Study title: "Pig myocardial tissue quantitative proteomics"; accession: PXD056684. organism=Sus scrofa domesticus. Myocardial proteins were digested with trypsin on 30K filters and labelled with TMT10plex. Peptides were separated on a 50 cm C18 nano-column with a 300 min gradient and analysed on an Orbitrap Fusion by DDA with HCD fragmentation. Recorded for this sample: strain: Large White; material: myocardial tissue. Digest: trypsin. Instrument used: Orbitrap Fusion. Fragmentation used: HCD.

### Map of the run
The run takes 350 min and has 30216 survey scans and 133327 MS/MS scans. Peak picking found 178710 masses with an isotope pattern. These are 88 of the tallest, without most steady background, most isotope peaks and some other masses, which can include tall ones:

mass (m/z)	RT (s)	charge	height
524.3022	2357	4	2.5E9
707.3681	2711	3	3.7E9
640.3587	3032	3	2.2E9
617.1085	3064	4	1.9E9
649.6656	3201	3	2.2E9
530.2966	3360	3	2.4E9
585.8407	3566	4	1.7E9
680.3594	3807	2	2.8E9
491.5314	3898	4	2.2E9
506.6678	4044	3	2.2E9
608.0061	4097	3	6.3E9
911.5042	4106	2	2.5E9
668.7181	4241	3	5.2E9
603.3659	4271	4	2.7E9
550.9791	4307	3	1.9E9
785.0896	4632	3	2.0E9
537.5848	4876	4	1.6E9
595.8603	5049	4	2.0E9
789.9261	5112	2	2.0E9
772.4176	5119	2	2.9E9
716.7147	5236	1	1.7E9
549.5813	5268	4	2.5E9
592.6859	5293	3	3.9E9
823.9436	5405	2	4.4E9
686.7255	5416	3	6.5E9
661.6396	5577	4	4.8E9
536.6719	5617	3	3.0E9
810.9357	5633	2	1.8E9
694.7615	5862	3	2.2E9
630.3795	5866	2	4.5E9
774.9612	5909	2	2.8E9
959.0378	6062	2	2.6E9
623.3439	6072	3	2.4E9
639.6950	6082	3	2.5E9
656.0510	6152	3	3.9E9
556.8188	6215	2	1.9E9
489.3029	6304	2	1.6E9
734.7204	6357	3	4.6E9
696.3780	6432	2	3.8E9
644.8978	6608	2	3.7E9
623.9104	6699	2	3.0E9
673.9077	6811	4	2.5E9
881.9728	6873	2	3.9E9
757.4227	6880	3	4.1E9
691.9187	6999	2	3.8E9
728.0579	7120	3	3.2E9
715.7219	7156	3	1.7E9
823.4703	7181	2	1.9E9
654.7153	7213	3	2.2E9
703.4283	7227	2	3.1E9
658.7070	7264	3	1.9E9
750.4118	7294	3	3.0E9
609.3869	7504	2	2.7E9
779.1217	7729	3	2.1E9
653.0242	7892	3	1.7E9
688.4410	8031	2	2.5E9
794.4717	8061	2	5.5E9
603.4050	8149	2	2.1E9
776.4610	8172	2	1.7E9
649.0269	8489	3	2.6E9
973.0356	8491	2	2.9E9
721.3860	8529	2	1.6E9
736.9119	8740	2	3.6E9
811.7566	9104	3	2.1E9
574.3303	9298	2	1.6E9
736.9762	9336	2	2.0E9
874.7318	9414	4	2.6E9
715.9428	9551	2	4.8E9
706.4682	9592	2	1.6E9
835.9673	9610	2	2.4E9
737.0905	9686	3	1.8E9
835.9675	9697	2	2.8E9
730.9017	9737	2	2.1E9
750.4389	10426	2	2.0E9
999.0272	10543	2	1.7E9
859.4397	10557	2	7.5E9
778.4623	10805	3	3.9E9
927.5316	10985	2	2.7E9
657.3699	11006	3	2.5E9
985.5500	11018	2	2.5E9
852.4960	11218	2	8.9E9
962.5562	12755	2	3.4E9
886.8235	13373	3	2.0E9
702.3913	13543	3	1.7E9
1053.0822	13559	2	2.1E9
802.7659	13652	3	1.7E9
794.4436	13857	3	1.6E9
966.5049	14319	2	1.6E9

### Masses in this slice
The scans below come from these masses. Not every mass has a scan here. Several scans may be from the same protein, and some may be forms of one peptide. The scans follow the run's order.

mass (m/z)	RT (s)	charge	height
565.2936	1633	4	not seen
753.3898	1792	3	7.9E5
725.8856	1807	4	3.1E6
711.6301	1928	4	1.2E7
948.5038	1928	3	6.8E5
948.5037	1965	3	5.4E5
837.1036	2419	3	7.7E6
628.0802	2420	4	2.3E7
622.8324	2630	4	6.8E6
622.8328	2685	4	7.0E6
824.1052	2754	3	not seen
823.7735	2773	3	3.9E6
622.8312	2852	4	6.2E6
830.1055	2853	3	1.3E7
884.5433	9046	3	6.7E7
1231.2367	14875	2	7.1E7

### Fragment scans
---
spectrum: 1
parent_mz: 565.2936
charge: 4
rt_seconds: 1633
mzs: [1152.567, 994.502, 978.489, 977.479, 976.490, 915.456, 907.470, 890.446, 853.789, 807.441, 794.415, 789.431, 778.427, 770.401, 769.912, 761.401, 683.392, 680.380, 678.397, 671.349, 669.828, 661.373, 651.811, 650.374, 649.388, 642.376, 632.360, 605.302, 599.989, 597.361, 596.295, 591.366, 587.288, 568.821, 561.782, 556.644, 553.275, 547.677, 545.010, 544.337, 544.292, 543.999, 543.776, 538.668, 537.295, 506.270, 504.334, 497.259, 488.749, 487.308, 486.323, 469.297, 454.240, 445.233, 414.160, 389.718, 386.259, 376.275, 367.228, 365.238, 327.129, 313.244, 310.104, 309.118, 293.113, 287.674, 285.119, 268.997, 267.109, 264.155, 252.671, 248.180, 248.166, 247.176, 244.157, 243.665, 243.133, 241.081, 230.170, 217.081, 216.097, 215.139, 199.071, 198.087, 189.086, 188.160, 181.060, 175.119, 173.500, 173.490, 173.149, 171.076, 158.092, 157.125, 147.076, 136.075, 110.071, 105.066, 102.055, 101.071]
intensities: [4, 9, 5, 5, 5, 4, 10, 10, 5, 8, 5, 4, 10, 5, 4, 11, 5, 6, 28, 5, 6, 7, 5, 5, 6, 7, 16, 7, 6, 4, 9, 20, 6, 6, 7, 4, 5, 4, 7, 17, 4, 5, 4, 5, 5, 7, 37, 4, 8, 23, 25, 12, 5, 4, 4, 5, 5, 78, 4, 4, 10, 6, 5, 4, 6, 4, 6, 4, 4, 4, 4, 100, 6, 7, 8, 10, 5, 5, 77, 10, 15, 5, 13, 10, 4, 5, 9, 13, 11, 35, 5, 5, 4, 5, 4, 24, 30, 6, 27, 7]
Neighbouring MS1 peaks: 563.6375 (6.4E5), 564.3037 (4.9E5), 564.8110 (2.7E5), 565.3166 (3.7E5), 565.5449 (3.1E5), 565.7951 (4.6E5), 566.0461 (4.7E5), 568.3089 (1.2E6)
Fragment matches: 376.275 y1, 504.334 y2, 252.671 y2++, 591.366 y3, 678.397 y4, 807.441 y5, 486.323 b2, 243.665 b2++, 649.388 b3, 778.427 b4, 389.718 b4++, 907.470 b5, 454.240 b5++, 994.502 b6, 561.782 b7++, 605.302 b8++, 669.828 b9++, 487.308 y2-NH3, 244.157 y2-NH3++, 287.674 y3-NH3++, 661.373 y4-NH3, 789.431 y5-H2O, 469.297 b2-NH3, 632.360 b3-NH3, 761.401 b4-NH3, 890.446 b5-NH3, 445.233 b5-H2O++, 976.490 b6-H2O, 977.479 b6-NH3, 488.749 b6-H2O++, 553.275 b7-NH3++, 596.295 b8-H2O++, 101.071 a1, 189.086 internal ES-CO, 198.087 internal SQ-H2O, 199.071 internal ES-H2O, 215.139 internal EL-CO, 216.097 internal SQ, 217.081 internal ES, 243.133 internal EL, 293.113 internal YE, 650.374 internal K(tmt)YE, 102.055 immonium E, 136.075 immonium Y, 230.170 tag ion, 978.489 b6-NH3 13C
Interpretation: QK(tmt)YEESQSELESSQK(tmt), probability 99%
Source protein: Myosin-7 (MYH7, P79293)

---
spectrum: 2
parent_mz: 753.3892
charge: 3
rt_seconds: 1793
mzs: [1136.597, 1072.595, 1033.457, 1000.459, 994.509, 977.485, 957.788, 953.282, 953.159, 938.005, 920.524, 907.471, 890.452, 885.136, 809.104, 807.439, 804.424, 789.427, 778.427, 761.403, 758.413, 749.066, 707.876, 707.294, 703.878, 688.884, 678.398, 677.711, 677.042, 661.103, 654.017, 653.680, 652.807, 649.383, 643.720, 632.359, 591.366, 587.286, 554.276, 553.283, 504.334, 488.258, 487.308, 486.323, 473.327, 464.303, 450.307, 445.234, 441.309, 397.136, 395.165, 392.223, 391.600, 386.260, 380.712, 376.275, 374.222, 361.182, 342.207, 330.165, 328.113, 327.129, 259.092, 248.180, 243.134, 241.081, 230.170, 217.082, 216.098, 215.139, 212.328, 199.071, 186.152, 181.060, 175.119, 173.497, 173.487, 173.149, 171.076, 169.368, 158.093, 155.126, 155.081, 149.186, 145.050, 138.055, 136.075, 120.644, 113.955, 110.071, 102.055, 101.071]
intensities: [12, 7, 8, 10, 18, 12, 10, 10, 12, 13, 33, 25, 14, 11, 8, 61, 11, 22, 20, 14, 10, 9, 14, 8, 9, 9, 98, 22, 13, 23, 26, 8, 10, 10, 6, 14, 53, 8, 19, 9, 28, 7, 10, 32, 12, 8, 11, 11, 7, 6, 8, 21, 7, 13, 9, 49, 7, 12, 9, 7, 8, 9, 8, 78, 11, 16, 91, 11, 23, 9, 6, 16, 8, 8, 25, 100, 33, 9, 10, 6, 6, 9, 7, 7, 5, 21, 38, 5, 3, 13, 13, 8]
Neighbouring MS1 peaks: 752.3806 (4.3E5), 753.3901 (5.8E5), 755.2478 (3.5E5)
Same neutral mass as scan 1, at another charge, but 3 min later. Recurring here: scan 1's b4, b5, b6, y1, y2, y3, y4 and y5.
Fragment matches: 376.275 y1, 504.334 y2, 591.366 y3, 678.398 y4, 807.439 y5, 920.524 y6, 1136.597 y8, 486.323 b2, 649.383 b3, 778.427 b4, 907.471 b5, 994.509 b6, 487.308 y2-NH3, 789.427 y5-H2O, 632.359 b3-NH3, 761.403 b4-NH3, 380.712 b4-H2O++, 890.452 b5-NH3, 445.234 b5-H2O++, 977.485 b6-NH3, 101.071 a1, 330.165 internal SEL, 102.055 immonium E, 136.075 immonium Y, 230.170 tag ion
Interpretation: QK(tmt)YEESQSELESSQK(tmt), probability 99%
Source protein: Myosin-7 (MYH7, P79293)

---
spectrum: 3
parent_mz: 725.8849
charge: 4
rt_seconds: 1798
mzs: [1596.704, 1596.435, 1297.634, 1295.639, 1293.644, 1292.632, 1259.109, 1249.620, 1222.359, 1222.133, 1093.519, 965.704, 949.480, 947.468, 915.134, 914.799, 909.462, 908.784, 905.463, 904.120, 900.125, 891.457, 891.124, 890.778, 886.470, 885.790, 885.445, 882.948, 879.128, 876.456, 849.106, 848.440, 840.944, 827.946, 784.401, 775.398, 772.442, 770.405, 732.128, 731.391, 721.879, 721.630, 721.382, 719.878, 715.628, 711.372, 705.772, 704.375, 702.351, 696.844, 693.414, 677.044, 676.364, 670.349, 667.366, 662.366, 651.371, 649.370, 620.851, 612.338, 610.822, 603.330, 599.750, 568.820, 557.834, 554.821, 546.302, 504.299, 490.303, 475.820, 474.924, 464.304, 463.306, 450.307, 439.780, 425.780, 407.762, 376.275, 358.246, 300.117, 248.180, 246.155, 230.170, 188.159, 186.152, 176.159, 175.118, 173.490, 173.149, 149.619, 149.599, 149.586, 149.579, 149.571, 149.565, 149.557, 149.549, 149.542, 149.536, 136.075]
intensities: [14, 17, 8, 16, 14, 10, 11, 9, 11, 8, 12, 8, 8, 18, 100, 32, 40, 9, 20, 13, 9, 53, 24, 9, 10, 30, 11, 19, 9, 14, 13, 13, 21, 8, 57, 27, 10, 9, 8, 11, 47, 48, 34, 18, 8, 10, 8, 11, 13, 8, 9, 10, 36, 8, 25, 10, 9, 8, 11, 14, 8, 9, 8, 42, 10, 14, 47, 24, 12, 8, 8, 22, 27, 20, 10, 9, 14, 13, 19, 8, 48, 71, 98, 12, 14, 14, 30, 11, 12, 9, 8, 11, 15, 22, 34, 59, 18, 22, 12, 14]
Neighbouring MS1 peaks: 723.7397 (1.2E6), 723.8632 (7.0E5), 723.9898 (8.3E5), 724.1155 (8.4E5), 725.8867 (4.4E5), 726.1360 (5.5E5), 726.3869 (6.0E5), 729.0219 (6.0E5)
Fragment matches: 175.118 y1, 246.155 y2, 546.302 y7++, 610.822 y8++, 667.366 y9++, 775.398 y11++, 882.948 y13++, 947.468 y14++, 1093.519 y16++, 848.440 y17+++, 358.246 b2++, 439.780 b3++, 504.299 b4++, 568.820 b5++, 612.338 b6++, 676.364 b7++, 719.878 b8++, 784.401 b9++, 840.944 b10++, 905.463 b11++, 885.790 b16+++, 772.442 y4-NH3, 603.330 b6-H2O++, 711.372 b8-NH3++, 721.382 precursor-H2O++++, 721.630 precursor-NH3++++, 136.075 immonium Y, 230.170 tag ion, 721.879 precursor-NH3++++ 13C
Interpretation: (tmt)-QK(tmt)YEESQSELESSQK(tmt)E(cam)AR, probability 70% or none of these, probability 30%
Source protein: Myosin-7 (MYH7, P79293), if the peptide is right

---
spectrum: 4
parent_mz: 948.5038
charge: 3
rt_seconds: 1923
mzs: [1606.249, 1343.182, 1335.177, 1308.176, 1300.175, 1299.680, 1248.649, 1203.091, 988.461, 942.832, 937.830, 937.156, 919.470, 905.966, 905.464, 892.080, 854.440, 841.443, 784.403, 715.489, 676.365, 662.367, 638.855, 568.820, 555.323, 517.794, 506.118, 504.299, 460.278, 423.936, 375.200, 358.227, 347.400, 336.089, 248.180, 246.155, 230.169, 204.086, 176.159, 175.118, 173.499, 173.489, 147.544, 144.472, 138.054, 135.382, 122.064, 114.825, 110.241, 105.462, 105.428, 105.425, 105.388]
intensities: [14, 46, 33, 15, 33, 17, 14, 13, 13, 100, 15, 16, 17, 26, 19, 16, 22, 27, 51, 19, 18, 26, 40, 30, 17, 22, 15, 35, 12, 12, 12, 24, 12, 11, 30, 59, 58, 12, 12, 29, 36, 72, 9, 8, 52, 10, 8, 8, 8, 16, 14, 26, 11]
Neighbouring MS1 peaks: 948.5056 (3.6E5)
Fragment matches: 175.118 y1, 246.155 y2, 375.200 y3, 517.794 y7++, 638.855 y9++, 854.440 y13++, 358.227 b1, 715.489 b2, 504.299 b4++, 568.820 b5++, 676.365 b7++, 784.403 b9++, 905.464 b11++, 1299.680 b16++, 942.832 precursor-NH3+++, 230.169 tag ion, 905.966 b11++ 13C, 1300.175 b16++ 13C
Interpretation: (tmt)-QK(tmt)YEESQSELESSQK(tmt)EAR, probability 99%
Source protein: Myosin-7 (MYH7, P79293)

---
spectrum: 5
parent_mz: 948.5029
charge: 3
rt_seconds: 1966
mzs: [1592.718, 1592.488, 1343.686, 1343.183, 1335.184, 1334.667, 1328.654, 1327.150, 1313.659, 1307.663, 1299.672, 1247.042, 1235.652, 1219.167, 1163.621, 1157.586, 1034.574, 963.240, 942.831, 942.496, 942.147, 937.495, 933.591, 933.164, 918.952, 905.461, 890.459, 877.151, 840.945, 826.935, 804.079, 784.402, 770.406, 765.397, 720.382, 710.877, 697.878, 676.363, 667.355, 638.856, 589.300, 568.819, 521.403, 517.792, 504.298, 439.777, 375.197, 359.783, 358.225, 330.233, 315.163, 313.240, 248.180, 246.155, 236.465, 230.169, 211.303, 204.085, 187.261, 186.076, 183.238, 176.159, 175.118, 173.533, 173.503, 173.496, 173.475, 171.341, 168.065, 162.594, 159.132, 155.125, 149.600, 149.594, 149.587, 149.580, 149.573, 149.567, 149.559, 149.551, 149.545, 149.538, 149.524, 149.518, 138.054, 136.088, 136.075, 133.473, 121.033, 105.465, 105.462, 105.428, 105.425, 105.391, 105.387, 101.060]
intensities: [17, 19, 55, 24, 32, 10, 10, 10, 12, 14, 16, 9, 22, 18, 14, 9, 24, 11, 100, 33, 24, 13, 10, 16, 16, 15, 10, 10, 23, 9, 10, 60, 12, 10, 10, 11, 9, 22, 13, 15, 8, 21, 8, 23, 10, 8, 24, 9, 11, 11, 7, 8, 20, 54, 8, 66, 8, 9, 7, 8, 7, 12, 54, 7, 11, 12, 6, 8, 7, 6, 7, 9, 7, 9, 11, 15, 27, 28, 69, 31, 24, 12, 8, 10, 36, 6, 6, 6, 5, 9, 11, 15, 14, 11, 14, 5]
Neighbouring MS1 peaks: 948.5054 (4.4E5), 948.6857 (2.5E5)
Same precursor as scan 4. The peaks in common include that scan's b9++, b11++, b16++, y1, y2, y3, y7++ and y9++.
Fragment matches: 175.118 y1, 246.155 y2, 375.197 y3, 1034.574 y7, 517.792 y7++, 1163.621 y8, 638.856 y9++, 918.952 y14++, 358.225 b1, 439.777 b3++, 504.298 b4++, 568.819 b5++, 676.363 b7++, 784.402 b9++, 840.945 b10++, 905.461 b11++, 1299.672 b16++, 1335.184 b17++, 667.355 b7-H2O++, 710.877 b8-H2O++, 330.233 a1, 942.496 precursor-H2O+++, 942.831 precursor-NH3+++, 136.075 immonium Y, 230.169 tag ion
Interpretation: (tmt)-QK(tmt)YEESQSELESSQK(tmt)EAR, probability 99%
Source protein: Myosin-7 (MYH7, P79293)

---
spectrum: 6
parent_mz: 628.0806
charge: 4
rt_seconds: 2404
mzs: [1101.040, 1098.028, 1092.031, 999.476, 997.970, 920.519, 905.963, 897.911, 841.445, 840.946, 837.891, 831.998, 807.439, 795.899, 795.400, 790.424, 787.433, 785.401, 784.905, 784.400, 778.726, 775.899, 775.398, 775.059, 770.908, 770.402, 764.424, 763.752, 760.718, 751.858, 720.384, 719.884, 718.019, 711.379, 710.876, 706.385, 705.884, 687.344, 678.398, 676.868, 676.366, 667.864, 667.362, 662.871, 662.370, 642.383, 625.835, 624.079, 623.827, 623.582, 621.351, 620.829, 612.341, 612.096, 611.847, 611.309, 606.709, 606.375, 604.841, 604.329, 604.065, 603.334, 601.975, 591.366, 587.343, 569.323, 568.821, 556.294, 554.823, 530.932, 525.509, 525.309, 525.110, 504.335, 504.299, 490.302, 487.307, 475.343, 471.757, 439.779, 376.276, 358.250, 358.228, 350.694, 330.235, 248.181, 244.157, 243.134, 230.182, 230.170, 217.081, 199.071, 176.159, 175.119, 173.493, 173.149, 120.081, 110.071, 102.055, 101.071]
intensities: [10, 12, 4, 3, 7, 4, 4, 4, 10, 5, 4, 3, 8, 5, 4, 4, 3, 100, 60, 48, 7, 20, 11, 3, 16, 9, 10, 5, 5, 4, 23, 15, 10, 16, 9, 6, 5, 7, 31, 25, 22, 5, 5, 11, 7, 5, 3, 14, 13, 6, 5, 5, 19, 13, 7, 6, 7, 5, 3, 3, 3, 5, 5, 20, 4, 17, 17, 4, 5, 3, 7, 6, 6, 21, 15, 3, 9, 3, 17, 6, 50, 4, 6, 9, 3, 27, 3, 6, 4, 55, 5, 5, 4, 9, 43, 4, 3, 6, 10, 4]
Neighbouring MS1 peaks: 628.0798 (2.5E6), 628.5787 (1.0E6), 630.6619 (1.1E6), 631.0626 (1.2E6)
Relative to scan 2, this peptide measures about 251.15 Da heavier. The peaks in common include that scan's y1, y2, y3 and y4.
Fragment matches: 376.276 y1, 504.335 y2, 591.366 y3, 678.398 y4, 471.757 y6++, 687.344 y10++, 751.858 y11++, 897.911 y13++, 358.228 b1, 358.250 b2++, 439.779 b3++, 504.299 b4++, 568.821 b5++, 612.341 b6++, 676.366 b7++, 719.884 b8++, 784.400 b9++, 840.946 b10++, 487.307 y2-NH3, 244.157 y2-NH3++, 603.334 b6-H2O++, 667.362 b7-H2O++, 710.876 b8-H2O++, 775.398 b9-H2O++, 330.235 a1, 623.582 precursor-H2O++++, 623.827 precursor-NH3++++, 101.071 immonium Q, 102.055 immonium E, 230.170 tag ion, 569.323 b5++ 13C, 624.079 precursor-NH3++++ 13C, 667.864 b7-H2O++ 13C, 676.868 b7++ 13C, 720.384 b8++ 13C, 775.899 b9-H2O++ 13C, 784.905 b9++ 13C, 785.401 b9++ 13C2
Interpretation: (tmt)-QK(tmt)YEESQSELESSQK(tmt), carrying a sodium ion in place of a proton (+21.982 Da) at an undetermined site, probability 90%
Source protein: Myosin-7 (MYH7, P79293)

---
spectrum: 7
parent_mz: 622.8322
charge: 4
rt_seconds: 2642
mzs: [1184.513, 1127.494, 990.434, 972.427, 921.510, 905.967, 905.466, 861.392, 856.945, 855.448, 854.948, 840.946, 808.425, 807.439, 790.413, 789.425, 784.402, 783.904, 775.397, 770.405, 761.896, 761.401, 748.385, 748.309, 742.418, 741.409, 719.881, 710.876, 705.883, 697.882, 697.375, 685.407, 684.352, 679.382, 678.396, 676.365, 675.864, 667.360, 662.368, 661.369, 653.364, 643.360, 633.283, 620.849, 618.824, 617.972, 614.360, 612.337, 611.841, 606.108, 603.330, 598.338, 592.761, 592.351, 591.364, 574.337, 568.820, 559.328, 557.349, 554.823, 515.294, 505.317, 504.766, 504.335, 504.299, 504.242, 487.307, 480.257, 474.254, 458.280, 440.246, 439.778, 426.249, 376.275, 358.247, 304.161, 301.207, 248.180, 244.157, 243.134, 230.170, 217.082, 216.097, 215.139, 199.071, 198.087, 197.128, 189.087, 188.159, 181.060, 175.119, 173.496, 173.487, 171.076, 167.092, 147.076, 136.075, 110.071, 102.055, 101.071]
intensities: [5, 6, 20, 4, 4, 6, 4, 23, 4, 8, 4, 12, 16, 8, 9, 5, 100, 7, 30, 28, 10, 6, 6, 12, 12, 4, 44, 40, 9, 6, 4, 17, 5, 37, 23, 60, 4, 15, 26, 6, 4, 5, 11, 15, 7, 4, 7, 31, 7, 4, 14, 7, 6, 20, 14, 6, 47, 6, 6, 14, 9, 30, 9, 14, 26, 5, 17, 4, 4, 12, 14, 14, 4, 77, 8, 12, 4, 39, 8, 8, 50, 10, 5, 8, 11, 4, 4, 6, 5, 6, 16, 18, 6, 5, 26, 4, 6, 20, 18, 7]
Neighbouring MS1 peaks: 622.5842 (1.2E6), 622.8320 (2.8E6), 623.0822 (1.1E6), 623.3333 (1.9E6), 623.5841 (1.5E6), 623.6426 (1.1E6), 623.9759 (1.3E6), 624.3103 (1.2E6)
Against scan 6, this peptide measures about 20.99 Da lighter. The peaks in common include scan 6's b4++, b5++, b6++, b7++, b8++, b9++, b10++ and y1.
Fragment matches: 376.275 y1, 505.317 y2, 592.351 y3, 679.382 y4, 808.425 y5, 921.510 y6, 358.247 b2++, 439.778 b3++, 504.299 b4++, 568.820 b5++, 612.337 b6++, 676.365 b7++, 719.881 b8++, 784.402 b9++, 840.946 b10++, 905.466 b11++, 487.307 y2-H2O, 574.337 y3-H2O, 661.369 y4-H2O, 790.413 y5-H2O, 603.330 b6-H2O++, 667.360 b7-H2O++, 710.876 b8-H2O++, 775.397 b9-H2O++, 189.087 internal ES-CO, 198.087 internal SQ-H2O, 199.071 internal ES-H2O, 215.139 internal EL-CO, 216.097 internal SQ, 217.082 internal ES, 243.134 internal EL, 101.071 immonium Q, 102.055 immonium E, 136.075 immonium Y, 230.170 tag ion, 905.967 b11++ 13C
Interpretation: (tmt)-QK(tmt)YEESQSELESSQ(deam)K(tmt), probability 95%
Source protein: Myosin-7 (MYH7, P79293)

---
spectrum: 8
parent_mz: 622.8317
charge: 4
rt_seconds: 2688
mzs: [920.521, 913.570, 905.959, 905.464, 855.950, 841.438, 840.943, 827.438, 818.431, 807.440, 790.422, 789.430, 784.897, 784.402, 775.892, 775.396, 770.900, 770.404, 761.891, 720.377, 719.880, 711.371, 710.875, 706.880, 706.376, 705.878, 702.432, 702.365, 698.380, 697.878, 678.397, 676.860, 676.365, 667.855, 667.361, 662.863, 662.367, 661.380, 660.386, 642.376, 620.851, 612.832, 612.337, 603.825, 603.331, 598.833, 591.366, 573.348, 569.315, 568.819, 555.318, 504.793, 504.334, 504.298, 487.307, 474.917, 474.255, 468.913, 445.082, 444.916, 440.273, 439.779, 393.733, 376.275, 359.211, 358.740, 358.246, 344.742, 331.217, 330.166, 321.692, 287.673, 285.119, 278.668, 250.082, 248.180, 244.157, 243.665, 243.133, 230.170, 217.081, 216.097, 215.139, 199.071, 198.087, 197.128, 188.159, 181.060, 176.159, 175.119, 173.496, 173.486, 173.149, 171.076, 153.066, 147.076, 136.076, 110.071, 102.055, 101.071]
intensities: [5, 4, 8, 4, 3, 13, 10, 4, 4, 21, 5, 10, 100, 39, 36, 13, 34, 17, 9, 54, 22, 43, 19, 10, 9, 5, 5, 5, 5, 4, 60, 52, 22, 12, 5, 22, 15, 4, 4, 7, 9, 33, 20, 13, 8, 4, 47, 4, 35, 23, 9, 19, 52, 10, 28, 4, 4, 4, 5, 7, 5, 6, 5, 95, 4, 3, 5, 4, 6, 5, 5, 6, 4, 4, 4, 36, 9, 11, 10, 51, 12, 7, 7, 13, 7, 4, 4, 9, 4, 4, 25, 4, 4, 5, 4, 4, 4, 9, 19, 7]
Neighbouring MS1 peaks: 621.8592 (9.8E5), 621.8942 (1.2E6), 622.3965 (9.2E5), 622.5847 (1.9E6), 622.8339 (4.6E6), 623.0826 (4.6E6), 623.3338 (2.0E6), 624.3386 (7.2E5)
Relative to scan 2, this peptide measures about 230.15 Da heavier. Shared peaks include scan 2's y1, y2, y3, y4, y5 and y6.
Fragment matches: 376.275 y1, 504.334 y2, 591.366 y3, 678.397 y4, 807.440 y5, 920.521 y6, 359.211 b1, 358.740 b2++, 440.273 b3++, 504.793 b4++, 569.315 b5++, 612.832 b6++, 676.860 b7++, 720.377 b8++, 784.897 b9++, 841.438 b10++, 905.959 b11++, 487.307 y2-NH3, 244.157 y2-NH3++, 573.348 y3-H2O, 287.673 y3-NH3++, 660.386 y4-H2O, 661.380 y4-NH3, 789.430 y5-H2O, 790.422 y5-NH3, 603.825 b6-H2O++, 667.855 b7-H2O++, 711.371 b8-H2O++, 775.892 b9-H2O++, 331.217 a1, 198.087 internal SQ-H2O, 199.071 internal ES-H2O, 215.139 internal EL-CO, 216.097 internal SQ, 217.081 internal ES, 243.133 internal EL, 330.166 internal SEL, 101.071 immonium Q, 102.055 immonium E, 136.076 immonium Y, 230.170 tag ion
Interpretation: (tmt)-Q(deam)K(tmt)YEESQSELESSQK(tmt), probability 85% or (tmt)-QK(tmt)YEESQ(deam)SELESSQK(tmt), probability 10%
Positional isomers that this scan does not fully resolve.
Source protein: Myosin-7 (MYH7, P79293)

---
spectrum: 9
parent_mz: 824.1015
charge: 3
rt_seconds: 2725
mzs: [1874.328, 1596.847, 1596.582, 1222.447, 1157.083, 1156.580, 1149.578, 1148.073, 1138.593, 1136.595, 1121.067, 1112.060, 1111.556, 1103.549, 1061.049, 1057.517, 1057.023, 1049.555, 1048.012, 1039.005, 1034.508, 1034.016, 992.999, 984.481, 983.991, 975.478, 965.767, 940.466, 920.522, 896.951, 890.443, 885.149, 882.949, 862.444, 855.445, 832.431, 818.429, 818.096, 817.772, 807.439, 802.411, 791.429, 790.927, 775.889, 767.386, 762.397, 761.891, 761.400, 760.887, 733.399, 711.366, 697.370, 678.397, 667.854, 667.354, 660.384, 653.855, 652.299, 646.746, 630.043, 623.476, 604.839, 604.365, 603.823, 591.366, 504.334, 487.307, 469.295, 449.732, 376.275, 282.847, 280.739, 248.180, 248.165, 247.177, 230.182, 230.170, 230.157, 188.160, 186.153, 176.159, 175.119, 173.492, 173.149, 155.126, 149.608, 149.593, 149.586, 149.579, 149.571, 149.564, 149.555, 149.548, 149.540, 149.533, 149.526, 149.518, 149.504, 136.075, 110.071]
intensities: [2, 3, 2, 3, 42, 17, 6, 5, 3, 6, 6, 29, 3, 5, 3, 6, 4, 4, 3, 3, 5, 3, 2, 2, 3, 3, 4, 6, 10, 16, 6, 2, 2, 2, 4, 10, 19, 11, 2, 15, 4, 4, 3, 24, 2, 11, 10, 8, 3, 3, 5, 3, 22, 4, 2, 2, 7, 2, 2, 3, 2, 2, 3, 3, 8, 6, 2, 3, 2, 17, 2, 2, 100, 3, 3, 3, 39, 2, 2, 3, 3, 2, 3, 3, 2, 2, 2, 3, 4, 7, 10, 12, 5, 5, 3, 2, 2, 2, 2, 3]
Against scan 2, the neutral mass is about 212.14 Da heavier. Recurring here: that scan's y1, y2, y3, y4, y5, y6 and y8.
Fragment matches: 376.275 y1, 504.334 y2, 591.366 y3, 678.397 y4, 807.439 y5, 920.522 y6, 1136.595 y8, 603.823 b6++, 667.854 b7++, 711.366 b8++, 775.889 b9++, 832.431 b10++, 896.951 b11++, 940.466 b12++, 983.991 b13++, 1048.012 b14++, 487.307 y2-NH3, 660.384 y4-H2O, 975.478 b13-NH3++, 1039.005 b14-H2O++, 818.096 precursor-H2O+++, 818.429 precursor-NH3+++, 136.075 immonium Y, 230.170 tag ion
Interpretation: (tmt)-Q(-nh3)K(tmt)YEESQSELESSQK(tmt), probability 60% or (tmt)-QK(tmt)YEESQ(-nh3)SELESSQK(tmt), probability 5% or none of these, probability 35%
Positional isomers that this scan does not fully resolve.
Source protein: Myosin-7 (MYH7, P79293), if the peptide is right

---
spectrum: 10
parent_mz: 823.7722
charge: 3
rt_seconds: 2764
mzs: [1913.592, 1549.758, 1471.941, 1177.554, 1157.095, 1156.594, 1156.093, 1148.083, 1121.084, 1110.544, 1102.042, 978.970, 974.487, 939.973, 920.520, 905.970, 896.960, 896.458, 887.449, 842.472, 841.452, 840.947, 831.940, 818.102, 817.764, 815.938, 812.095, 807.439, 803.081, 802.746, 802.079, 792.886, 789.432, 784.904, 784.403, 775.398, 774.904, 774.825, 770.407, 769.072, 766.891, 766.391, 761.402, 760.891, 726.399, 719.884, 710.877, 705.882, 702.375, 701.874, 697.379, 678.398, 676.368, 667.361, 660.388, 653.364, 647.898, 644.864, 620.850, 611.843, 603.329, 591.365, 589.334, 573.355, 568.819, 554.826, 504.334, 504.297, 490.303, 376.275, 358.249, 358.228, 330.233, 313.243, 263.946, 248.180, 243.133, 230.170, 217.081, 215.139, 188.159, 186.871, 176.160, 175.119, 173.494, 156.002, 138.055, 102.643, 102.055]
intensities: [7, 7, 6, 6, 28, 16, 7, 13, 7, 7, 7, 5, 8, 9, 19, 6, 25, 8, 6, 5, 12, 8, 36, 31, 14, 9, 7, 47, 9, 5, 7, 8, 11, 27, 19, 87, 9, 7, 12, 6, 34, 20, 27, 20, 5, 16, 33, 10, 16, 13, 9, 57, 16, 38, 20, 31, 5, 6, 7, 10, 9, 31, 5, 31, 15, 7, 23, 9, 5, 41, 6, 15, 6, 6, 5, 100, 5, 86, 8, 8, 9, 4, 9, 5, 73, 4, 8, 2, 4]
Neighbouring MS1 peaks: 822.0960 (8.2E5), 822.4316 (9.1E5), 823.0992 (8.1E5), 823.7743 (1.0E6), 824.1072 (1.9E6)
Fragment matches: -
Interpretation: no peptide assigned

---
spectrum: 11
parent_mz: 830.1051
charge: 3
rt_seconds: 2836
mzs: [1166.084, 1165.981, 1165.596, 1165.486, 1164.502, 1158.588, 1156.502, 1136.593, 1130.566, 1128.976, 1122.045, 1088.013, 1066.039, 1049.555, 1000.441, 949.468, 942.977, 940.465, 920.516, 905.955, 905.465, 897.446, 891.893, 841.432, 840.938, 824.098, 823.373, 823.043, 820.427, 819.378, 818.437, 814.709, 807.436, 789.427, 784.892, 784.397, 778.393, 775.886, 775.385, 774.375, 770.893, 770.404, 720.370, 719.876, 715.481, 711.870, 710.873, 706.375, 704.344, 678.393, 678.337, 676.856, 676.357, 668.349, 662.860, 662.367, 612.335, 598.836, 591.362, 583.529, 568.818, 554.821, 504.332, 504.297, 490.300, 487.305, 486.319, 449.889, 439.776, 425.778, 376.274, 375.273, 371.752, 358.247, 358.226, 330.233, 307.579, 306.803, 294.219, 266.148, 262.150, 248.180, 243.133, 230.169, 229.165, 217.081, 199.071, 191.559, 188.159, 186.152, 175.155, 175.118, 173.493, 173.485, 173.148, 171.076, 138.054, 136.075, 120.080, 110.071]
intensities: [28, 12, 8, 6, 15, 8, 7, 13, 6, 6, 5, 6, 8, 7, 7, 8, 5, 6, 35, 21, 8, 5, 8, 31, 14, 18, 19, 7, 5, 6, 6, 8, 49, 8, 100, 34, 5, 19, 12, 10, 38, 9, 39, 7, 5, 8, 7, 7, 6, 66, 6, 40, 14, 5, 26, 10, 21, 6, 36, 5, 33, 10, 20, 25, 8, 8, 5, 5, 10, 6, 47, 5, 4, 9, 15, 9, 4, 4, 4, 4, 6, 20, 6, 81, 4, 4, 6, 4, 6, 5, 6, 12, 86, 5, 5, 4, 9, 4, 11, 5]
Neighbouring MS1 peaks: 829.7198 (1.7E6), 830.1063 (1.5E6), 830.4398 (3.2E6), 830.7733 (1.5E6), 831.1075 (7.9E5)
The same neutral mass as scan 8, at another charge, but 2 min later. A modification may sit on another residue here, which would move the fragments between the two sites. The peaks in common include that scan's b10++, b11++, y1, y2, y3, y4, y5 and y6.
Fragment matches: 376.274 y1, 504.332 y2, 591.362 y3, 678.393 y4, 807.436 y5, 920.516 y6, 1049.555 y7, 1136.593 y8, 1066.039 y14++, 358.226 b1, 715.481 b2, 358.247 b2++, 439.776 b3++, 504.297 b4++, 568.818 b5++, 612.335 b6++, 676.856 b7++, 720.370 b8++, 784.892 b9++, 841.432 b10++, 905.955 b11++, 949.468 b12++, 486.319 y2-H2O, 487.305 y2-NH3, 789.427 y5-H2O, 775.886 b9-H2O++, 897.446 b11-NH3++, 940.465 b12-H2O++, 330.233 a1, 824.098 precursor-H2O+++, 199.071 internal ES-H2O, 217.081 internal ES, 243.133 internal EL, 136.075 immonium Y, 230.169 tag ion
Interpretation: (tmt)-QK(tmt)YEESQ(deam)SELESSQK(tmt), probability 99%
Source protein: Myosin-7 (MYH7, P79293)

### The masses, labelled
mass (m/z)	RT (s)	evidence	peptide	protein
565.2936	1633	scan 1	QK(tmt)YEESQSELESSQK(tmt)	MYH7
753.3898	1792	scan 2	QK(tmt)YEESQSELESSQK(tmt)	MYH7
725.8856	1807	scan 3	(tmt)-QK(tmt)YEESQSELESSQK(tmt)E(cam)AR (uncertain)	MYH7, if the peptide is right
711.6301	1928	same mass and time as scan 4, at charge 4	(tmt)-QK(tmt)YEESQSELESSQK(tmt)EAR	MYH7
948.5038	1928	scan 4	(tmt)-QK(tmt)YEESQSELESSQK(tmt)EAR	MYH7
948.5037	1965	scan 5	(tmt)-QK(tmt)YEESQSELESSQK(tmt)EAR	MYH7
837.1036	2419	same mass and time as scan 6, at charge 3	(tmt)-QK(tmt)YEESQSELESSQK(tmt) with a sodium ion in place of a proton (+21.982 Da) (unlocalised)	MYH7
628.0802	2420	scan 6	(tmt)-QK(tmt)YEESQSELESSQK(tmt) + a sodium ion in place of a proton (+21.982 Da) (site open)	MYH7
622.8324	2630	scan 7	(tmt)-QK(tmt)YEESQSELESSQ(deam)K(tmt)	MYH7
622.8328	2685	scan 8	(tmt)-Q(deam)K(tmt)YEESQSELESSQK(tmt) (site uncertain)	MYH7
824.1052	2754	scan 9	(tmt)-Q(-nh3)K(tmt)YEESQSELESSQK(tmt) (uncertain)	MYH7, if the peptide is right
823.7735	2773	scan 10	no label	-
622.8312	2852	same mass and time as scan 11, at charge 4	(tmt)-QK(tmt)YEESQ(deam)SELESSQK(tmt)	MYH7
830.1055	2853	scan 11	(tmt)-QK(tmt)YEESQ(deam)SELESSQK(tmt)	MYH7
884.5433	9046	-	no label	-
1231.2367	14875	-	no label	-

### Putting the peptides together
- Scans 1, 2, 4, 5, 6, 7, 8 and 11: 2 peptides of Myosin-7 (MYH7, P79293). These scans cover residues 1458-1475 of its 1935 residues. Scans 3 and 9 may belong here too.